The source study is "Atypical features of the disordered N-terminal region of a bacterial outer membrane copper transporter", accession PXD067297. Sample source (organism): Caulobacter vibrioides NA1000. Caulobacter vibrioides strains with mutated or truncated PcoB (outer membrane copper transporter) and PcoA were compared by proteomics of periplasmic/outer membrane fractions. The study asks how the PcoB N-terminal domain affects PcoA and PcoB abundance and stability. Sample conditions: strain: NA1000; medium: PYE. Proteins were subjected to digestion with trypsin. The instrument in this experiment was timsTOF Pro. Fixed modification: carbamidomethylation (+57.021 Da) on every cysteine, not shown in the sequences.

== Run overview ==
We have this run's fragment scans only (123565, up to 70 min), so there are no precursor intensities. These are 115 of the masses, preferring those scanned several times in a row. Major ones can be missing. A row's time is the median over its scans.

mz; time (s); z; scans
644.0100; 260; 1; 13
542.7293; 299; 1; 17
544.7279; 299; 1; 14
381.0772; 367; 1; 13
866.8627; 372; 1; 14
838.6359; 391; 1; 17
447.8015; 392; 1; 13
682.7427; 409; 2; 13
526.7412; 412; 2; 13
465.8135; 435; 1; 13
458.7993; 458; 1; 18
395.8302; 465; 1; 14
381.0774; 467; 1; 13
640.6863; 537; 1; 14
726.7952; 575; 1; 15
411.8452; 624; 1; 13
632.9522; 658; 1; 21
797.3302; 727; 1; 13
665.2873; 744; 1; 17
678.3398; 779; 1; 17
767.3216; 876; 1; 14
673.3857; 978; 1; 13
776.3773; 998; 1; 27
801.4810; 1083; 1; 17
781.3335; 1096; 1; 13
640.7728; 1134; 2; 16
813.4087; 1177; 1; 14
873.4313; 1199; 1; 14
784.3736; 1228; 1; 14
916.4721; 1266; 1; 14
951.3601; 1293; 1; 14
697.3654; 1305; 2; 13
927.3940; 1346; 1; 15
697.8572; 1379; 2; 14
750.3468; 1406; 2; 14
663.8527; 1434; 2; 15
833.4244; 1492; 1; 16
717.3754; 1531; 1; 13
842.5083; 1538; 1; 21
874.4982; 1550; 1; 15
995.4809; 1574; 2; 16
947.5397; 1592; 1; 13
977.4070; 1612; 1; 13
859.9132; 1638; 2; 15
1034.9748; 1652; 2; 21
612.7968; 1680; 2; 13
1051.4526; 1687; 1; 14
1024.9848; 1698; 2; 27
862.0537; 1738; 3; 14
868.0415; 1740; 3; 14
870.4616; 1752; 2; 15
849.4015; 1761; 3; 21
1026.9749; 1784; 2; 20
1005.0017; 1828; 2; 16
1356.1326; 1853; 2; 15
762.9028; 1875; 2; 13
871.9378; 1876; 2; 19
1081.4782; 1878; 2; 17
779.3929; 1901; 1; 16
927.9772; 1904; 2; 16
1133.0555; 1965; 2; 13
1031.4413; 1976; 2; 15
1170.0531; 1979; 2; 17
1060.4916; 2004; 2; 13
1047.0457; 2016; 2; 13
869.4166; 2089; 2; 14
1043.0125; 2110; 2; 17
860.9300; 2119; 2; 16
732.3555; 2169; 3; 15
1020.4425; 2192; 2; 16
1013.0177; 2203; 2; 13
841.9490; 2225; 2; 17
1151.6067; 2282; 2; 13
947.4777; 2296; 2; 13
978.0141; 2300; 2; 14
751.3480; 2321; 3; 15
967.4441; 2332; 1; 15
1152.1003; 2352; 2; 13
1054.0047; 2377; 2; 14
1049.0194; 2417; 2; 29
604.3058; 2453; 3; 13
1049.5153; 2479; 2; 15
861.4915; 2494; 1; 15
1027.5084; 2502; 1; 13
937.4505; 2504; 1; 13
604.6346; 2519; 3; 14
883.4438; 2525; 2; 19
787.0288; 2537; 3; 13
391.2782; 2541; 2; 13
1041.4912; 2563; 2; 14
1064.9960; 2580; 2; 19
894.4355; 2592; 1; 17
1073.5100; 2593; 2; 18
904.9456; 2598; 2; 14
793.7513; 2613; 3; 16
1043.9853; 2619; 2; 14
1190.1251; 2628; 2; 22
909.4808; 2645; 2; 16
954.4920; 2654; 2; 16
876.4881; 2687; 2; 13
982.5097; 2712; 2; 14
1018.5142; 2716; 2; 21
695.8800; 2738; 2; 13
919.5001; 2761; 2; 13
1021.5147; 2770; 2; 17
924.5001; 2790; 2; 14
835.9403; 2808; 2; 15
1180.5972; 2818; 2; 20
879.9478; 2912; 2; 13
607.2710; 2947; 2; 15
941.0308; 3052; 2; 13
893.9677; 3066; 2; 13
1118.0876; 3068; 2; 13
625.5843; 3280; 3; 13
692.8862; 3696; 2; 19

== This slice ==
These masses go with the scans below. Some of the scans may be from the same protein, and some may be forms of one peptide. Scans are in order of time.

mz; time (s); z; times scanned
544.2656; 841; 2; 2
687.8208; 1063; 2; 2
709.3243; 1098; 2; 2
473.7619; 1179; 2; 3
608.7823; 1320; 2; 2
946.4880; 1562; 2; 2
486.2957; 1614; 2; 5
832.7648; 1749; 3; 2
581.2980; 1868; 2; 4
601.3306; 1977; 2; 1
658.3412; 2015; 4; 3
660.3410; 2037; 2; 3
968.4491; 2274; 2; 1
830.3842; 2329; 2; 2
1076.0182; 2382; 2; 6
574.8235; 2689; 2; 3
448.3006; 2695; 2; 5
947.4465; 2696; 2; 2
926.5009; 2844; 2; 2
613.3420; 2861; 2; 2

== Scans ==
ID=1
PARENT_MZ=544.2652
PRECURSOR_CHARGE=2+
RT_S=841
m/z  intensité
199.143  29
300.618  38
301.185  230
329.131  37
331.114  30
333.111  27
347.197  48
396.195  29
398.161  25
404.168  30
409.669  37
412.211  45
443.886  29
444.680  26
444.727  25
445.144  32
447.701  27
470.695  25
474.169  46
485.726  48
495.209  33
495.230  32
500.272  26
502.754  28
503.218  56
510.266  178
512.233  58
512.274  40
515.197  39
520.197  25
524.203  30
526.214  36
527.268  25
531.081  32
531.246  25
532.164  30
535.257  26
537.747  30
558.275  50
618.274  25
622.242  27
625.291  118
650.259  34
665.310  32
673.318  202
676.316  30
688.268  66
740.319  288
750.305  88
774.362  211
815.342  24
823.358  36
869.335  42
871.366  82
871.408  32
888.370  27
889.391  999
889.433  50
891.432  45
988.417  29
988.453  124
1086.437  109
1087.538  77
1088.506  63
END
Marked peaks: 301.19: y_3; 673.32: y_6; 774.36: y_7; 889.39: y_8; 988.45: y_9; 199.14: b_2; 412.21: y_4-NH3; 871.37: y_8-H2O; 485.73: y_9-H2O^2; 512.23: b_5-H2O; 535.26: precursor-H2O^2
Best match: VVDTDEQPGK (prob. 99%)
Protein: Acetyl-CoA acetyltransferase (CCNA_00938, A0A0H3C4Z7)

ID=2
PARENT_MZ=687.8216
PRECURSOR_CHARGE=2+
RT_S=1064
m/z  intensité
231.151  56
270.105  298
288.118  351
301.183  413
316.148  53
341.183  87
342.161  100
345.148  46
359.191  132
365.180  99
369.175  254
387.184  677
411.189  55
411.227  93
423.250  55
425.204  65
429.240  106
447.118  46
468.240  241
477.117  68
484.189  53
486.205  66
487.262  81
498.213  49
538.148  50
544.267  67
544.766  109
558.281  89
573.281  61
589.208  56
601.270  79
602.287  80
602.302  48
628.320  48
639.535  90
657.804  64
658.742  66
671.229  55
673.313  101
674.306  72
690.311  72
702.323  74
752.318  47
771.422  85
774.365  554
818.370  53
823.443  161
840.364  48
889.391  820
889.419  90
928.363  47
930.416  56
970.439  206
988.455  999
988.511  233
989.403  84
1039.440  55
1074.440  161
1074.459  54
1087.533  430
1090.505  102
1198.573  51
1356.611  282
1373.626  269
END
Relative to scan 1, the neutral mass is about 287.11 Da heavier. Shared peaks include that scan's y_3, y_6, y_7, y_8 and y_9.
Marked peaks: 301.18: y_3; 429.24: y_4; 558.28: y_5; 673.31: y_6; 774.37: y_7; 889.39: y_8; 988.46: y_9; 1087.53: y_10; 544.27: y_10^2; 288.12: b_3; 387.18: b_4; 702.32: b_7; 1074.46: b_10; 970.44: y_9-H2O; 1198.57: y_11-H2O; 270.11: b_3-H2O; 369.18: b_4-H2O; 468.24: b_5-H2O; 359.19: a_4; 316.15: VDT internal
Best match: GTEVVDTDEQPGK (prob. 99%)
Protein: Acetyl-CoA acetyltransferase (CCNA_00938, A0A0H3C4Z7)

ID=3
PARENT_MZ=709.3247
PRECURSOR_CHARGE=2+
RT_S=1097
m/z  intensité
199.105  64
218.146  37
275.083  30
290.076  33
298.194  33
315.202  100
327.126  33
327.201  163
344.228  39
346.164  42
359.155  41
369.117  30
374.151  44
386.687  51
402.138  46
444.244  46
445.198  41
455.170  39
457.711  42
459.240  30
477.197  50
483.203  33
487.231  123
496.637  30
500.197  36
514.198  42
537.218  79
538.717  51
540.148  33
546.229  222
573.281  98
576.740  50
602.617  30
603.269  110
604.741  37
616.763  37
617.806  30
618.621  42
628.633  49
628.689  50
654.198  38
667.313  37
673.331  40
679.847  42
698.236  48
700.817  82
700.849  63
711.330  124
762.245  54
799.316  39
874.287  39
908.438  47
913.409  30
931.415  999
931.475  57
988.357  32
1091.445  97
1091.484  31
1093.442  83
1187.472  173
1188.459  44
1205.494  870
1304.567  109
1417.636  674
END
Marked peaks: 218.15: y_2; 315.20: y_3; 444.24: y_4; 573.28: y_5; 931.42: y_8; 1091.45: y_9; 546.23: y_9^2; 1205.49: y_10; 1304.57: y_11; 327.20: b_3; 487.23: b_4; 913.41: y_8-H2O; 537.22: y_9-H2O^2; 1187.47: y_10-H2O; 1188.46: y_10-NH3; 667.31: b_6-H2O; 459.24: a_4; 700.82: precursor-NH3^2; 1417.64: precursor; 199.11: PT internal; 374.15: VNC internal
Best match: LVNCPTCEEPAK (prob. 99%)
Protein: Serine acetyltransferase (CCNA_02734, A0A0H3CBB9)

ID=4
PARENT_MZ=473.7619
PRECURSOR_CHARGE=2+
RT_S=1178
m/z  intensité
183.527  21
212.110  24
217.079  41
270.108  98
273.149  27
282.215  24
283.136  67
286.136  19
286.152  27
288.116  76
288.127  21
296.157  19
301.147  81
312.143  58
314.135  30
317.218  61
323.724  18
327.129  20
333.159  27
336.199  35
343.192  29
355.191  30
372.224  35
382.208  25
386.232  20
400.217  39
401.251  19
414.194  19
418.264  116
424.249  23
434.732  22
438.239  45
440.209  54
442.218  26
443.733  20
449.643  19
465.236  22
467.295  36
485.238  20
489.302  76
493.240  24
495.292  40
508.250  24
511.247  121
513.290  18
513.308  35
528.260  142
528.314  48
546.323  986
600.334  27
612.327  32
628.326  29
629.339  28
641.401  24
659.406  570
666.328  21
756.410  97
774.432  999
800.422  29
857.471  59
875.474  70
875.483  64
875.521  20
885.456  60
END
Marked peaks: 317.22: y_3; 418.26: y_4; 489.30: y_5; 546.32: y_6; 659.41: y_7; 774.43: y_8; 875.48: y_9; 438.24: y_9^2; 288.12: b_3; 528.31: y_6-H2O; 641.40: y_7-H2O; 857.47: y_9-H2O; 270.11: b_3-H2O; 440.21: b_5-H2O; 511.25: b_6-H2O; 217.08: TD internal; 286.14: DLG internal
Best match: ATDLGATAVK (prob. 99%)
Protein: Acetyl-CoA acetyltransferase (CCNA_00938, A0A0H3C4Z7)

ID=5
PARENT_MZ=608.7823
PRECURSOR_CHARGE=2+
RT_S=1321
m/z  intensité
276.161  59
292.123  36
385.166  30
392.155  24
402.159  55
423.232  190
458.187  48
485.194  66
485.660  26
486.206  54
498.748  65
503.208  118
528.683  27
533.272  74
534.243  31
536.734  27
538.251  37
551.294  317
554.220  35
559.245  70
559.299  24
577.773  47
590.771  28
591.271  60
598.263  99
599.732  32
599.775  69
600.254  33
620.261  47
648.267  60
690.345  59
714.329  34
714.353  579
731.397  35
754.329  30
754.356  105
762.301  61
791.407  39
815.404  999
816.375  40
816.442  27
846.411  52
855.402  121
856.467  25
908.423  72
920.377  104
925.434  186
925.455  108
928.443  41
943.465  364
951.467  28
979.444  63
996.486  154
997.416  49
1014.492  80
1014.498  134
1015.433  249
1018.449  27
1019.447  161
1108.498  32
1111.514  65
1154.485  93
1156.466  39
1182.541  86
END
Marked peaks: 276.16: y_2; 423.23: y_3; 551.29: y_4; 714.35: y_5; 815.40: y_6; 943.47: y_7; 1014.50: y_8; 402.16: b_4; 503.21: b_5; 925.46: y_7-H2O; 996.49: y_8-H2O; 498.75: y_8-H2O^2; 485.19: b_5-H2O; 648.27: b_6-H2O; 599.78: precursor-H2O^2
Best match: DSAQTYQFTR (prob. 99%)
Protein: Acetyl-CoA acetyltransferase (CCNA_00938, A0A0H3C4Z7)

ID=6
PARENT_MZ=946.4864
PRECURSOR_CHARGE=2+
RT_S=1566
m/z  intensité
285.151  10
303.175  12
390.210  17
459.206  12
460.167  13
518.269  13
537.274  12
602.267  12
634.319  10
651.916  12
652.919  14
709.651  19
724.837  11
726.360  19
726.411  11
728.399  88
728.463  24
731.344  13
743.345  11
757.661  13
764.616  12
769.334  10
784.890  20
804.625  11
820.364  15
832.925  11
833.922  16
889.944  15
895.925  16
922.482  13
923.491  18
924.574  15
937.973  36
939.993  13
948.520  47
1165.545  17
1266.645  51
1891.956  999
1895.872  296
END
Marked peaks: 303.18: y_3; 390.21: y_4; 518.27: y_6; 728.40: y_8; 922.48: y_10; 1266.65: y_13; 726.36: y_16^2; 832.93: y_18^2; 889.94: y_19^2; 537.27: b_6-H2O; 769.33: b_8-NH3; 937.97: precursor-NH3^2; 1891.96: precursor
Best match: LNVNGGACALGHPIGASGAR (prob. 90%)
Protein: Acetyl-CoA acetyltransferase (CCNA_00938, A0A0H3C4Z7)

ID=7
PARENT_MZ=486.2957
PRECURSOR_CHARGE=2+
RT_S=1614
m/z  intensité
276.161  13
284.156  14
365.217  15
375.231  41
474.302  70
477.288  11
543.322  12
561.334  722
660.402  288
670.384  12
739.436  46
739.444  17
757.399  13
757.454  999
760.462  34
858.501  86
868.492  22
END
Marked peaks: 375.23: y_3; 474.30: y_4; 561.33: y_5; 660.40: y_6; 757.45: y_7; 858.50: y_8; 543.32: y_5-H2O; 739.44: y_7-H2O; 477.29: precursor-H2O^2
Best match: ITPVSVVTR (prob. 99%)
Protein: Acetyl-CoA acetyltransferase (CCNA_00938, A0A0H3C4Z7)

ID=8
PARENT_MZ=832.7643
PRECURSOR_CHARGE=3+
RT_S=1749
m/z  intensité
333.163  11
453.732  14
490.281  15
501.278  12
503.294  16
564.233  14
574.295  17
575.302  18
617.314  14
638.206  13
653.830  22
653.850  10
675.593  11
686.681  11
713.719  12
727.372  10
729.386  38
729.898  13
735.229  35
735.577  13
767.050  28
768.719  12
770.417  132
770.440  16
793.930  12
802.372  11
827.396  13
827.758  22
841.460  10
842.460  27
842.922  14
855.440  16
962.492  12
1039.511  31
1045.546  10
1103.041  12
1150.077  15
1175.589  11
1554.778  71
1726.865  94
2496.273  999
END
Marked peaks: 574.30: y_5; 770.42: y_7; 841.46: y_8; 729.39: y_14^2; 793.93: y_15^2; 1039.51: b_10; 653.83: b_13^2; 727.37: b_14^2; 1554.78: b_15; 1726.87: b_17; 1175.59: b_23^2; 2496.27: precursor
Best match: VVSHAAHAHEPGLFTTAPVPAMQK (prob. 90%)
Protein: Acetyl-CoA acetyltransferase (CCNA_00938, A0A0H3C4Z7)

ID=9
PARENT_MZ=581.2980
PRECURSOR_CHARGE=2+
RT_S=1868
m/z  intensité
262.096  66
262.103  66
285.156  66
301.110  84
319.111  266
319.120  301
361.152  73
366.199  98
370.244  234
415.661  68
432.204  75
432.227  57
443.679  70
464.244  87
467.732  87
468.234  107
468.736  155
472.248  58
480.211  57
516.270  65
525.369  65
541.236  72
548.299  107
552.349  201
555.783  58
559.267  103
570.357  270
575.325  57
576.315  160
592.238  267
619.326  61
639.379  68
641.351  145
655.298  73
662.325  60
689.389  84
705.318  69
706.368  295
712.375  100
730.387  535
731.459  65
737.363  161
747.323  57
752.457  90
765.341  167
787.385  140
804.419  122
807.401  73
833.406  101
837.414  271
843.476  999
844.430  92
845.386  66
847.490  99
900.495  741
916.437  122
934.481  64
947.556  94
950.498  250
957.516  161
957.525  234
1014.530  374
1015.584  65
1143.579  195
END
Marked peaks: 262.10: y_3; 319.12: y_4; 432.20: y_5; 592.24: y_6; 705.32: y_7; 370.24: b_4; 570.36: b_6; 730.39: b_7; 843.48: b_8; 900.50: b_9; 957.52: b_10; 1014.53: b_11; 301.11: y_4-H2O; 845.39: y_9-H2O; 552.35: b_6-H2O; 712.38: b_7-H2O; 285.16: IGGG internal; 361.15: SLC internal
Best match: KGLASLCIGGGE (prob. 99%)
Protein: Acetyl-CoA acetyltransferase (CCNA_00938, A0A0H3C4Z7)

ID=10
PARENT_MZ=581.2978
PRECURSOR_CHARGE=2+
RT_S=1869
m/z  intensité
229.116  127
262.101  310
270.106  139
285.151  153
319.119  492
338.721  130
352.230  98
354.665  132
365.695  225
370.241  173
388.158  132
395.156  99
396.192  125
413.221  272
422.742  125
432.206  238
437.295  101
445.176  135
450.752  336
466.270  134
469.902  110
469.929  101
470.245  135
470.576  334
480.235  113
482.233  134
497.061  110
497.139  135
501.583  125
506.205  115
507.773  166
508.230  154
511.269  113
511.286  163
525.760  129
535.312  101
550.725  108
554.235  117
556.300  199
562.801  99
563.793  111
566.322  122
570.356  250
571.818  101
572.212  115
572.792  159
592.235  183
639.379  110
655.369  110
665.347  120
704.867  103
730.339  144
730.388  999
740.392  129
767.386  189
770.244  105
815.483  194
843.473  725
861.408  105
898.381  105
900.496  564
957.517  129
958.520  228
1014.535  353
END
Same precursor as scan 9 and at about the same time. The peaks in common include that scan's b_8, b_9, b_10, b_11, y_3, y_4, y_5 and y_6.
Marked peaks: 262.10: y_3; 319.12: y_4; 432.21: y_5; 592.24: y_6; 370.24: b_4; 570.36: b_6; 730.39: b_7; 365.70: b_7^2; 843.47: b_8; 900.50: b_9; 450.75: b_9^2; 957.52: b_10; 1014.54: b_11; 507.77: b_11^2; 352.23: b_4-H2O; 572.79: precursor-NH3^2
Best match: KGLASLCIGGGE (prob. 99%)
Protein: Acetyl-CoA acetyltransferase (CCNA_00938, A0A0H3C4Z7)

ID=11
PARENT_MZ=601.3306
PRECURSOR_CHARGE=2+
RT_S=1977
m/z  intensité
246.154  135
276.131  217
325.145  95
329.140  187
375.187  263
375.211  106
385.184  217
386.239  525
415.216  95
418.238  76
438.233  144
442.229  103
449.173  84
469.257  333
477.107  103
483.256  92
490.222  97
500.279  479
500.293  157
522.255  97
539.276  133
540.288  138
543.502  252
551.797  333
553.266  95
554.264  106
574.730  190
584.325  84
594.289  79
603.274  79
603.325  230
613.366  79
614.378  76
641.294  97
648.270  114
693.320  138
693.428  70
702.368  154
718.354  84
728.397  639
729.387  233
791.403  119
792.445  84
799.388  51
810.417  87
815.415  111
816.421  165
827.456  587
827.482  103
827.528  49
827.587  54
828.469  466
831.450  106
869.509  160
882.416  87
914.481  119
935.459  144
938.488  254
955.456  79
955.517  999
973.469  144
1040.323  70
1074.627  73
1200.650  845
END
Marked peaks: 386.24: y_4; 500.28: y_5; 613.37: y_6; 728.40: y_7; 827.46: y_8; 955.52: y_9; 551.80: y_10^2; 816.42: b_7; 483.26: y_5-NH3; 938.49: y_9-NH3; 469.26: y_9-H2O^2; 799.39: b_7-NH3; 442.23: VDIN internal
Best match: VFQVDINPAAK (prob. 99%)
Protein: Serine acetyltransferase (CCNA_02734, A0A0H3CBB9)

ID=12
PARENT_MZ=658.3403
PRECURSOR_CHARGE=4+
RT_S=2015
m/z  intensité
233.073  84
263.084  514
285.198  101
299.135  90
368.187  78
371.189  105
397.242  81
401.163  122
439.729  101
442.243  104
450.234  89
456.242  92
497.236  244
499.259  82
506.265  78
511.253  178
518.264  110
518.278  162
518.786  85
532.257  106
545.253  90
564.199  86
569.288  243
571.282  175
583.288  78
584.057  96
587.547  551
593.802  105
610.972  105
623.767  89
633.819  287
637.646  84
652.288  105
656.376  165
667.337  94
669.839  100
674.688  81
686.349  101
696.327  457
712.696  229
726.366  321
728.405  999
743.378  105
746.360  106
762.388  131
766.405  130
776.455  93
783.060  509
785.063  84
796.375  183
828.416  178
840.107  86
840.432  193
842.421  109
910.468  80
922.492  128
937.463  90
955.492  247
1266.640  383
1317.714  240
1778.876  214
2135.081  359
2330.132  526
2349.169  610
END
Compared with scan 6, the neutral mass is about 738.37 Da heavier. Recurring here: scan 6's y_6, y_8, y_10, y_13 and y_16^2.
Marked peaks: 518.26: y_6; 728.41: y_8; 922.49: y_10; 1266.64: y_13; 633.82: y_13^2; 726.37: y_16^2; 1778.88: y_19; 2135.08: y_22; 783.06: y_24^3; 587.55: y_24^4; 667.34: b_20^3; 937.46: y_20-H2O^2; 2330.13: y_24-NH3
Best match: LGIPDDKLNVNGGACALGHPIGASGAR (prob. 90%)
Protein: Acetyl-CoA acetyltransferase (CCNA_00938, A0A0H3C4Z7)

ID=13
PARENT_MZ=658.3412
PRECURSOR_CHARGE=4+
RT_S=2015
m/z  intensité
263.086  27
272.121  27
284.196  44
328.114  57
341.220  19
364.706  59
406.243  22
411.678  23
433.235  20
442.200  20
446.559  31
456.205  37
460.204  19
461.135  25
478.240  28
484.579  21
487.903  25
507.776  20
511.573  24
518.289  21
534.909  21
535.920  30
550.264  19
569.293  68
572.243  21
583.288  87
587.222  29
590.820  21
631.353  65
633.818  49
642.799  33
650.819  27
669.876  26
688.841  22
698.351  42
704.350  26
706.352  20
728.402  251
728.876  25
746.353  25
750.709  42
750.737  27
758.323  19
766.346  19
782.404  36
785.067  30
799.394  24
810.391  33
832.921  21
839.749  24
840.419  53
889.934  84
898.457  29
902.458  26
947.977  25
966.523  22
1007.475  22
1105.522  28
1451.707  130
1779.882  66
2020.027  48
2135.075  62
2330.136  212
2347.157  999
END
Same precursor as scan 12 and at about the same time. The peaks in common include scan 12's y_8, y_13^2 and y_22.
Marked peaks: 631.35: y_7; 728.40: y_8; 364.71: y_8^2; 433.24: y_9^2; 518.29: y_11^2; 633.82: y_13^2; 446.56: y_14^3; 1451.71: y_16; 484.58: y_16^3; 832.92: y_18^2; 889.93: y_19^2; 2020.03: y_21; 2135.08: y_22; 750.71: y_23^3; 2347.16: y_24; 839.75: y_26^3; 284.20: b_3; 966.52: b_9; 688.84: y_15-H2O^2; 2330.14: y_24-NH3; 328.11: PDD internal; 456.21: PDDK internal; 569.29: PDDKL internal
Best match: LGIPDDKLNVNGGACALGHPIGASGAR (prob. 99%)
Protein: Acetyl-CoA acetyltransferase (CCNA_00938, A0A0H3C4Z7)

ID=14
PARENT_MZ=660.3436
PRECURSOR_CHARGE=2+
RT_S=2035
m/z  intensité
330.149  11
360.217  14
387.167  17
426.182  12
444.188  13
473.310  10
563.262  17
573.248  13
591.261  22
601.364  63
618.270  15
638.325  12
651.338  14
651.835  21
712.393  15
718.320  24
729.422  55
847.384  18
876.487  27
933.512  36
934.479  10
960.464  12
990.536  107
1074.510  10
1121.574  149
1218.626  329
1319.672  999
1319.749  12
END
Marked peaks: 360.22: y_4; 473.31: y_5; 601.36: y_7; 729.42: y_8; 876.49: y_9; 933.51: y_10; 990.54: y_11; 1121.57: y_12; 1218.63: y_13; 330.15: b_3; 387.17: b_4; 444.19: b_5; 591.26: b_6; 847.38: b_9; 960.46: b_10; 1074.51: b_12; 712.39: y_8-NH3; 426.18: b_5-H2O; 573.25: b_6-H2O; 563.26: a_6; 651.34: precursor-H2O^2; 651.84: precursor-NH3^2; 1319.67: precursor; 618.27: PMGGFQ internal
Best match: TPMGGFQGALGGVK (prob. 99%)
Protein: Acetyl-CoA acetyltransferase (CCNA_00938, A0A0H3C4Z7)

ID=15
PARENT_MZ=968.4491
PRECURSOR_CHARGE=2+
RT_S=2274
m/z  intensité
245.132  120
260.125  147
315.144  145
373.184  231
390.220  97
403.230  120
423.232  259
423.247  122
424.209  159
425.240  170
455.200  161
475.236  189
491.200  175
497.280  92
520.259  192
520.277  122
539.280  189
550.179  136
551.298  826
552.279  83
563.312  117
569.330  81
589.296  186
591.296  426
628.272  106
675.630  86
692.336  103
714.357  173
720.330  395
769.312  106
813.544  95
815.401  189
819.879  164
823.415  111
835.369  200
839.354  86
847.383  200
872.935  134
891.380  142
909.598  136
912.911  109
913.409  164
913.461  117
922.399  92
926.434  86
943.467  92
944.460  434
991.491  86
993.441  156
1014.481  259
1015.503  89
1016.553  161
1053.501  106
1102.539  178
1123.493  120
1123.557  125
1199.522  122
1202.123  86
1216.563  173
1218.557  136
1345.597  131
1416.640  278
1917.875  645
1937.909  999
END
Against scan 5, the neutral mass is about 719.33 Da heavier. Shared peaks include that scan's y_3, y_4, y_5, y_6, y_7 and y_8.
Marked peaks: 423.23: y_3; 551.30: y_4; 714.36: y_5; 815.40: y_6; 943.47: y_7; 1014.48: y_8; 1216.56: y_10; 1345.60: y_11; 1416.64: y_12; 245.13: b_2; 373.18: b_4; 520.26: b_5; 591.30: b_6; 720.33: b_7; 835.37: b_8; 922.40: b_9; 993.44: b_10; 926.43: y_7-NH3; 1199.52: y_10-NH3
Best match: LMGAFAEDSAQTYQFTR (prob. 99%)
Protein: Acetyl-CoA acetyltransferase (CCNA_00938, A0A0H3C4Z7)

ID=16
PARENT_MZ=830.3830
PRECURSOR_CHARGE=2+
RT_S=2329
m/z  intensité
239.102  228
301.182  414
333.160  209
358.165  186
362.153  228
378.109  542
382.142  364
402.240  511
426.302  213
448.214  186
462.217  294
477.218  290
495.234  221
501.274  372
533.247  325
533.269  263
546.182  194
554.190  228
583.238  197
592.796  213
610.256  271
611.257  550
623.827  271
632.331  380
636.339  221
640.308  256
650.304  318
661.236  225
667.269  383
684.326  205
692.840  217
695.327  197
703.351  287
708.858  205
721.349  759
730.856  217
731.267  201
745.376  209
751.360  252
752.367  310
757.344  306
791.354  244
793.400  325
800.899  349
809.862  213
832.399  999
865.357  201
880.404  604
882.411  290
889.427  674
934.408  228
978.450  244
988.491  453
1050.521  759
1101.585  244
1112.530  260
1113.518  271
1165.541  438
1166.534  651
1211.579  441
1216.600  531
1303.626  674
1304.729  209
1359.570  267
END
Marked peaks: 301.18: y_3; 402.24: y_4; 636.34: y_6; 751.36: y_7; 880.40: y_8; 1050.52: y_10; 1165.54: y_11; 721.35: y_13^2; 382.14: b_3; 495.23: b_4; 610.26: b_5; 667.27: b_6; 1359.57: b_12; 477.22: b_4-H2O
Best match: SMYLDGLEDAYTPGK (prob. 99%)
Protein: Acetyl-CoA acetyltransferase (CCNA_00938, A0A0H3C4Z7)

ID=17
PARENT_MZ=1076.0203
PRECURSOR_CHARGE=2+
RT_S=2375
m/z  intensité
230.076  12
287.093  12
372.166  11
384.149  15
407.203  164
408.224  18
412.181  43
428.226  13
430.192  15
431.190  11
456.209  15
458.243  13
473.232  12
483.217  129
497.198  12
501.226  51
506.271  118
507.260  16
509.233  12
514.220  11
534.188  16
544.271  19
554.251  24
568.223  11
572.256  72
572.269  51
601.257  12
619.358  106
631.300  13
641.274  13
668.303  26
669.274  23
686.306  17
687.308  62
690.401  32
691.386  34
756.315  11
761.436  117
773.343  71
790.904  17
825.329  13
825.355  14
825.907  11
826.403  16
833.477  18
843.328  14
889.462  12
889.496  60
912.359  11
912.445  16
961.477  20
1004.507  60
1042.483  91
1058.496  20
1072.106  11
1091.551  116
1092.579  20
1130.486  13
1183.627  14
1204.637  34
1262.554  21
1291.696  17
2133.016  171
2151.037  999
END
Marked peaks: 407.20: y_3; 506.27: y_4; 619.36: y_5; 690.40: y_6; 761.44: y_7; 889.50: y_9; 1004.51: y_10; 1091.55: y_11; 1204.64: y_12; 825.91: y_17^2; 961.48: y_20^2; 230.08: b_3; 430.19: b_5; 501.23: b_6; 572.27: b_7; 686.31: b_8; 773.34: b_9; 1262.55: b_14; 412.18: b_5-H2O; 483.22: b_6-H2O; 554.25: b_7-H2O; 668.30: b_8-H2O; 669.27: b_8-NH3; 756.32: b_9-NH3; 1042.48: b_12-H2O; 1130.49: b_13-NH3; 473.23: a_6; 544.27: a_7; 2151.04: precursor; 826.40: y_17^2 M+1
Best match: DGGVTAANSSSISDGAAALVMTR (prob. 99%)
Protein: Acetyl-CoA acetyltransferase (CCNA_00938, A0A0H3C4Z7)

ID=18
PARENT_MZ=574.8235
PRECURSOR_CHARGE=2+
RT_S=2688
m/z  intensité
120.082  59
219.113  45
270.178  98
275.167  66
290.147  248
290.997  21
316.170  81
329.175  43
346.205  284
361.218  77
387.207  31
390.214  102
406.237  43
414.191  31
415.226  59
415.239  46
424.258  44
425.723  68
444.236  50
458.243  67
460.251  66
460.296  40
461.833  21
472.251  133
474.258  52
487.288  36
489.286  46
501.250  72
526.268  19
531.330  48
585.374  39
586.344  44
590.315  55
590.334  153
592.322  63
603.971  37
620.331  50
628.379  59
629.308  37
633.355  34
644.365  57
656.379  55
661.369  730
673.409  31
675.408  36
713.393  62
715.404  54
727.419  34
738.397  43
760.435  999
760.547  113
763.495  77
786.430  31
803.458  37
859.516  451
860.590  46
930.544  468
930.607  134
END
Marked peaks: 275.17: y_2; 346.21: y_3; 590.33: y_5; 661.37: y_6; 760.44: y_7; 859.52: y_8; 930.54: y_9; 219.11: b_2; 290.15: b_3; 803.46: b_8; 270.18: AVV internal; 316.17: AMI internal; 387.21: AMIA internal; 415.24: VAMI internal; 120.08: immonium F
Best match: AFAVVAMIAQK (prob. 99%)
Protein: Acetyl-CoA acetyltransferase (CCNA_00938, A0A0H3C4Z7)

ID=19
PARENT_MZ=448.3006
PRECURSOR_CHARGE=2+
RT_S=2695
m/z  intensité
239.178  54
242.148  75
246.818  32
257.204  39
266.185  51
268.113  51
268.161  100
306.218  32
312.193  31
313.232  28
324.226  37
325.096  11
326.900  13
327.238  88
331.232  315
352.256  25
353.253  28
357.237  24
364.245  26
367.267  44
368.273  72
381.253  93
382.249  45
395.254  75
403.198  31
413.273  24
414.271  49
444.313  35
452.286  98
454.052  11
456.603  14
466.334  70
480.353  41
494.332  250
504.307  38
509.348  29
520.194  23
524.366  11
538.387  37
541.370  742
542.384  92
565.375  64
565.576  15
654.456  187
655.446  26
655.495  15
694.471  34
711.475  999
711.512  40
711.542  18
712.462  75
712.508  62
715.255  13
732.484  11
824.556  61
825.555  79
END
Marked peaks: 331.23: y_3; 444.31: y_4; 541.37: y_5; 654.46: y_6; 711.48: y_7; 824.56: y_8; 242.15: b_3; 452.29: b_5; 565.38: b_6; 324.23: LPI internal
Best match: ALGLPILAK (prob. 99%)
Protein: Acetyl-CoA acetyltransferase (CCNA_00938, A0A0H3C4Z7)

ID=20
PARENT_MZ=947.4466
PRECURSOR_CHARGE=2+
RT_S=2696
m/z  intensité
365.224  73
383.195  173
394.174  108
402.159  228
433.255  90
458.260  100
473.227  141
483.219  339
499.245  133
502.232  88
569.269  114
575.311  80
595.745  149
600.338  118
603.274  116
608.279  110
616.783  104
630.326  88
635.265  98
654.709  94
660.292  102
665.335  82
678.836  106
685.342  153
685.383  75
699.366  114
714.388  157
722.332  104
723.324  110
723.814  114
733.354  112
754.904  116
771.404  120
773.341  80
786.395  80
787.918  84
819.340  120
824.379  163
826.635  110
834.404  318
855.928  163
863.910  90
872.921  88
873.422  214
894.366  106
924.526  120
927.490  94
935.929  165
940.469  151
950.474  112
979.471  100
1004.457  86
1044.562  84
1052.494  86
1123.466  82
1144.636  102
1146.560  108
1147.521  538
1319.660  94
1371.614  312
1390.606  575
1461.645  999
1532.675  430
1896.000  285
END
Compared with scan 17, the neutral mass is about 257.15 Da lighter. Shared peaks include that scan's b_9. Shifted by that mass: scan 17's y_6 to 433.26 (y_4 here), y_11 to 834.40 (y_9 here).
Marked peaks: 433.26: y_4; 834.40: y_9; 773.34: b_9; 1147.52: b_13; 1390.61: b_16; 1461.65: b_17; 1532.68: b_18; 483.22: b_6-H2O
Best match: DGGVTAANSSSISDGAAALVM (prob. 85%)
Protein: Acetyl-CoA acetyltransferase (CCNA_00938, A0A0H3C4Z7)

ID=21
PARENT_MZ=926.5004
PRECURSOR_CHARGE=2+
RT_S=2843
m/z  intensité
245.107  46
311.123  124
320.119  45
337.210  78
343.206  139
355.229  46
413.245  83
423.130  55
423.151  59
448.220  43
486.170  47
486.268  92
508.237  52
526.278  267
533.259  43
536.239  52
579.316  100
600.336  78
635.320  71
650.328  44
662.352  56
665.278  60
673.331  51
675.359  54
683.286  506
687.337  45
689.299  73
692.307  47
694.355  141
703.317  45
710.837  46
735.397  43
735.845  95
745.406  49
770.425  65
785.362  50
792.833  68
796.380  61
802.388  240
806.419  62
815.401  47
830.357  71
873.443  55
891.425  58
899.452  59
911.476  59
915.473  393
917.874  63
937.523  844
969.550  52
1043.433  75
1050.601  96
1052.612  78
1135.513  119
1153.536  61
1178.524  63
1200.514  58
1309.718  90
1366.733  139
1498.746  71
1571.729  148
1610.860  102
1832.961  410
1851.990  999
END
Marked peaks: 343.21: y_3; 937.52: y_10; 1050.60: y_11; 1309.72: y_13; 1366.73: y_14; 1610.86: y_16; 355.23: b_3; 486.27: b_4; 703.32: b_6; 802.39: b_7; 915.47: b_8; 675.36: y_14-NH3^2; 526.28: b_5-NH3; 785.36: b_7-NH3; 1851.99: precursor
Best match: QIIMGCVLPAGLGQAPAR (prob. 75%)
Protein: Acetyl-CoA acetyltransferase (CCNA_00938, A0A0H3C4Z7), if the peptide is right

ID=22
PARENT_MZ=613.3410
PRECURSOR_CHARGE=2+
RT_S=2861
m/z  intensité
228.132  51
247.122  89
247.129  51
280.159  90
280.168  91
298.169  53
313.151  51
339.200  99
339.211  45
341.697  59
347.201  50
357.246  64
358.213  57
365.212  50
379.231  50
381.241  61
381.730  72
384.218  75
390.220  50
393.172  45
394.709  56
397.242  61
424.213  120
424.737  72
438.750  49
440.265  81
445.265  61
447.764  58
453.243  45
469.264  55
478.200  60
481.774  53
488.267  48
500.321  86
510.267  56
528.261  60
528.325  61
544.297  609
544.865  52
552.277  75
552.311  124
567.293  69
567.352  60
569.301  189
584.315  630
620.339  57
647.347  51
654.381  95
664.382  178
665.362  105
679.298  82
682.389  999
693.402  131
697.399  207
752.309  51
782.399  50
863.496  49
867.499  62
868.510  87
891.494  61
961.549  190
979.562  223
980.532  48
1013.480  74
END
Marked peaks: 247.13: y_2; 544.30: y_5; 384.22: b_4; 569.30: b_7; 682.39: b_8; 979.56: b_11; 424.21: b_5-NH3; 552.28: b_7-NH3; 664.38: b_8-H2O; 665.36: b_8-NH3; 961.55: b_11-H2O; 339.20: AGLP internal; 397.24: PLSV internal
Best match: QAALGAGLPLSVE (prob. 75%)
Protein: Acetyl-CoA acetyltransferase (CCNA_00938, A0A0H3C4Z7), if the peptide is right

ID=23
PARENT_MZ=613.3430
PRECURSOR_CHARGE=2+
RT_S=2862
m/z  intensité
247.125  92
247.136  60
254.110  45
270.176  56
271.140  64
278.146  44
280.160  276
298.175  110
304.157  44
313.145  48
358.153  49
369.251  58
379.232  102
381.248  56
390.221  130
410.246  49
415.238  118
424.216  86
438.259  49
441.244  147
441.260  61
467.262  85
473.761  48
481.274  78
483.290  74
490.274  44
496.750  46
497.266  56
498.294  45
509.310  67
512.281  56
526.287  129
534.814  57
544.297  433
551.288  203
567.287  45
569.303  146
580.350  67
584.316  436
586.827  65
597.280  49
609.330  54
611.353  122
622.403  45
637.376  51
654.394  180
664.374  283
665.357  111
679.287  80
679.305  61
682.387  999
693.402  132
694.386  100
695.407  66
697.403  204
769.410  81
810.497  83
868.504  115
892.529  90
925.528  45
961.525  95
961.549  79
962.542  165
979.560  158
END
Marked peaks: 247.13: y_2; 544.30: y_5; 271.14: b_3; 441.24: b_5; 512.28: b_6; 569.30: b_7; 682.39: b_8; 892.53: b_10; 979.56: b_11; 526.29: y_5-H2O; 254.11: b_3-NH3; 424.22: b_5-NH3; 551.29: b_7-H2O; 664.37: b_8-H2O; 665.36: b_8-NH3; 961.55: b_11-H2O; 654.39: a_8; 298.18: PLS internal; 381.25: GLPL internal
Best match: QAALGAGLPLSVE (prob. 99%)
Protein: Acetyl-CoA acetyltransferase (CCNA_00938, A0A0H3C4Z7)

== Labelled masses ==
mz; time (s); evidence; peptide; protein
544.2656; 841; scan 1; VVDTDEQPGK; Acetyl-CoA acetyltransferase (A0A0H3C4Z7)
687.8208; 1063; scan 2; GTEVVDTDEQPGK; Acetyl-CoA acetyltransferase (A0A0H3C4Z7)
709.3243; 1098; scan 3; LVNCPTCEEPAK; Serine acetyltransferase (A0A0H3CBB9)
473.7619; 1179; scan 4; ATDLGATAVK; Acetyl-CoA acetyltransferase (A0A0H3C4Z7)
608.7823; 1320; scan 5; DSAQTYQFTR; Acetyl-CoA acetyltransferase (A0A0H3C4Z7)
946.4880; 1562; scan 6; LNVNGGACALGHPIGASGAR; Acetyl-CoA acetyltransferase (A0A0H3C4Z7)
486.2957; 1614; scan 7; ITPVSVVTR; Acetyl-CoA acetyltransferase (A0A0H3C4Z7)
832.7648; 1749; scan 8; VVSHAAHAHEPGLFTTAPVPAMQK; Acetyl-CoA acetyltransferase (A0A0H3C4Z7)
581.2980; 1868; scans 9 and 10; KGLASLCIGGGE; Acetyl-CoA acetyltransferase (A0A0H3C4Z7)
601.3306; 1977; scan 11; VFQVDINPAAK; Serine acetyltransferase (A0A0H3CBB9)
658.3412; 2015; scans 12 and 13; LGIPDDKLNVNGGACALGHPIGASGAR; Acetyl-CoA acetyltransferase (A0A0H3C4Z7)
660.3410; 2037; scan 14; TPMGGFQGALGGVK; Acetyl-CoA acetyltransferase (A0A0H3C4Z7)
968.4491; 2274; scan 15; LMGAFAEDSAQTYQFTR; Acetyl-CoA acetyltransferase (A0A0H3C4Z7)
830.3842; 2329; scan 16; SMYLDGLEDAYTPGK; Acetyl-CoA acetyltransferase (A0A0H3C4Z7)
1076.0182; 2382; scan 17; DGGVTAANSSSISDGAAALVMTR; Acetyl-CoA acetyltransferase (A0A0H3C4Z7)
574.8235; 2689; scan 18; AFAVVAMIAQK; Acetyl-CoA acetyltransferase (A0A0H3C4Z7)
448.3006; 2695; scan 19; ALGLPILAK; Acetyl-CoA acetyltransferase (A0A0H3C4Z7)
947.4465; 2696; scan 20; DGGVTAANSSSISDGAAALVM; Acetyl-CoA acetyltransferase (A0A0H3C4Z7)
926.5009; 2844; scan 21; QIIMGCVLPAGLGQAPAR (uncertain); Acetyl-CoA acetyltransferase (A0A0H3C4Z7), if the peptide is right
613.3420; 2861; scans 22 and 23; QAALGAGLPLSVE; Acetyl-CoA acetyltransferase (A0A0H3C4Z7)

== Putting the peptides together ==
- Scans 1, 2, 4, 5, 6, 7, 8, 9, 10, 12, 13, 14, 15, 16, 17, 18, 19, 20 and 23: 17 peptides of Acetyl-CoA acetyltransferase (CCNA_00938, A0A0H3C4Z7). These scans cover residues 15-38, 71-83, 145-176, 203-211, 213-225, 241-263, 269-301, 321-331, 333-359 and 375-386 of its 395 residues. Scans 21 and 22 may belong here too.
- Scans 3 and 11: 2 peptides of Serine acetyltransferase (CCNA_02734, A0A0H3CBB9). These scans cover residues 157-167 and 261-272 of its 290 residues.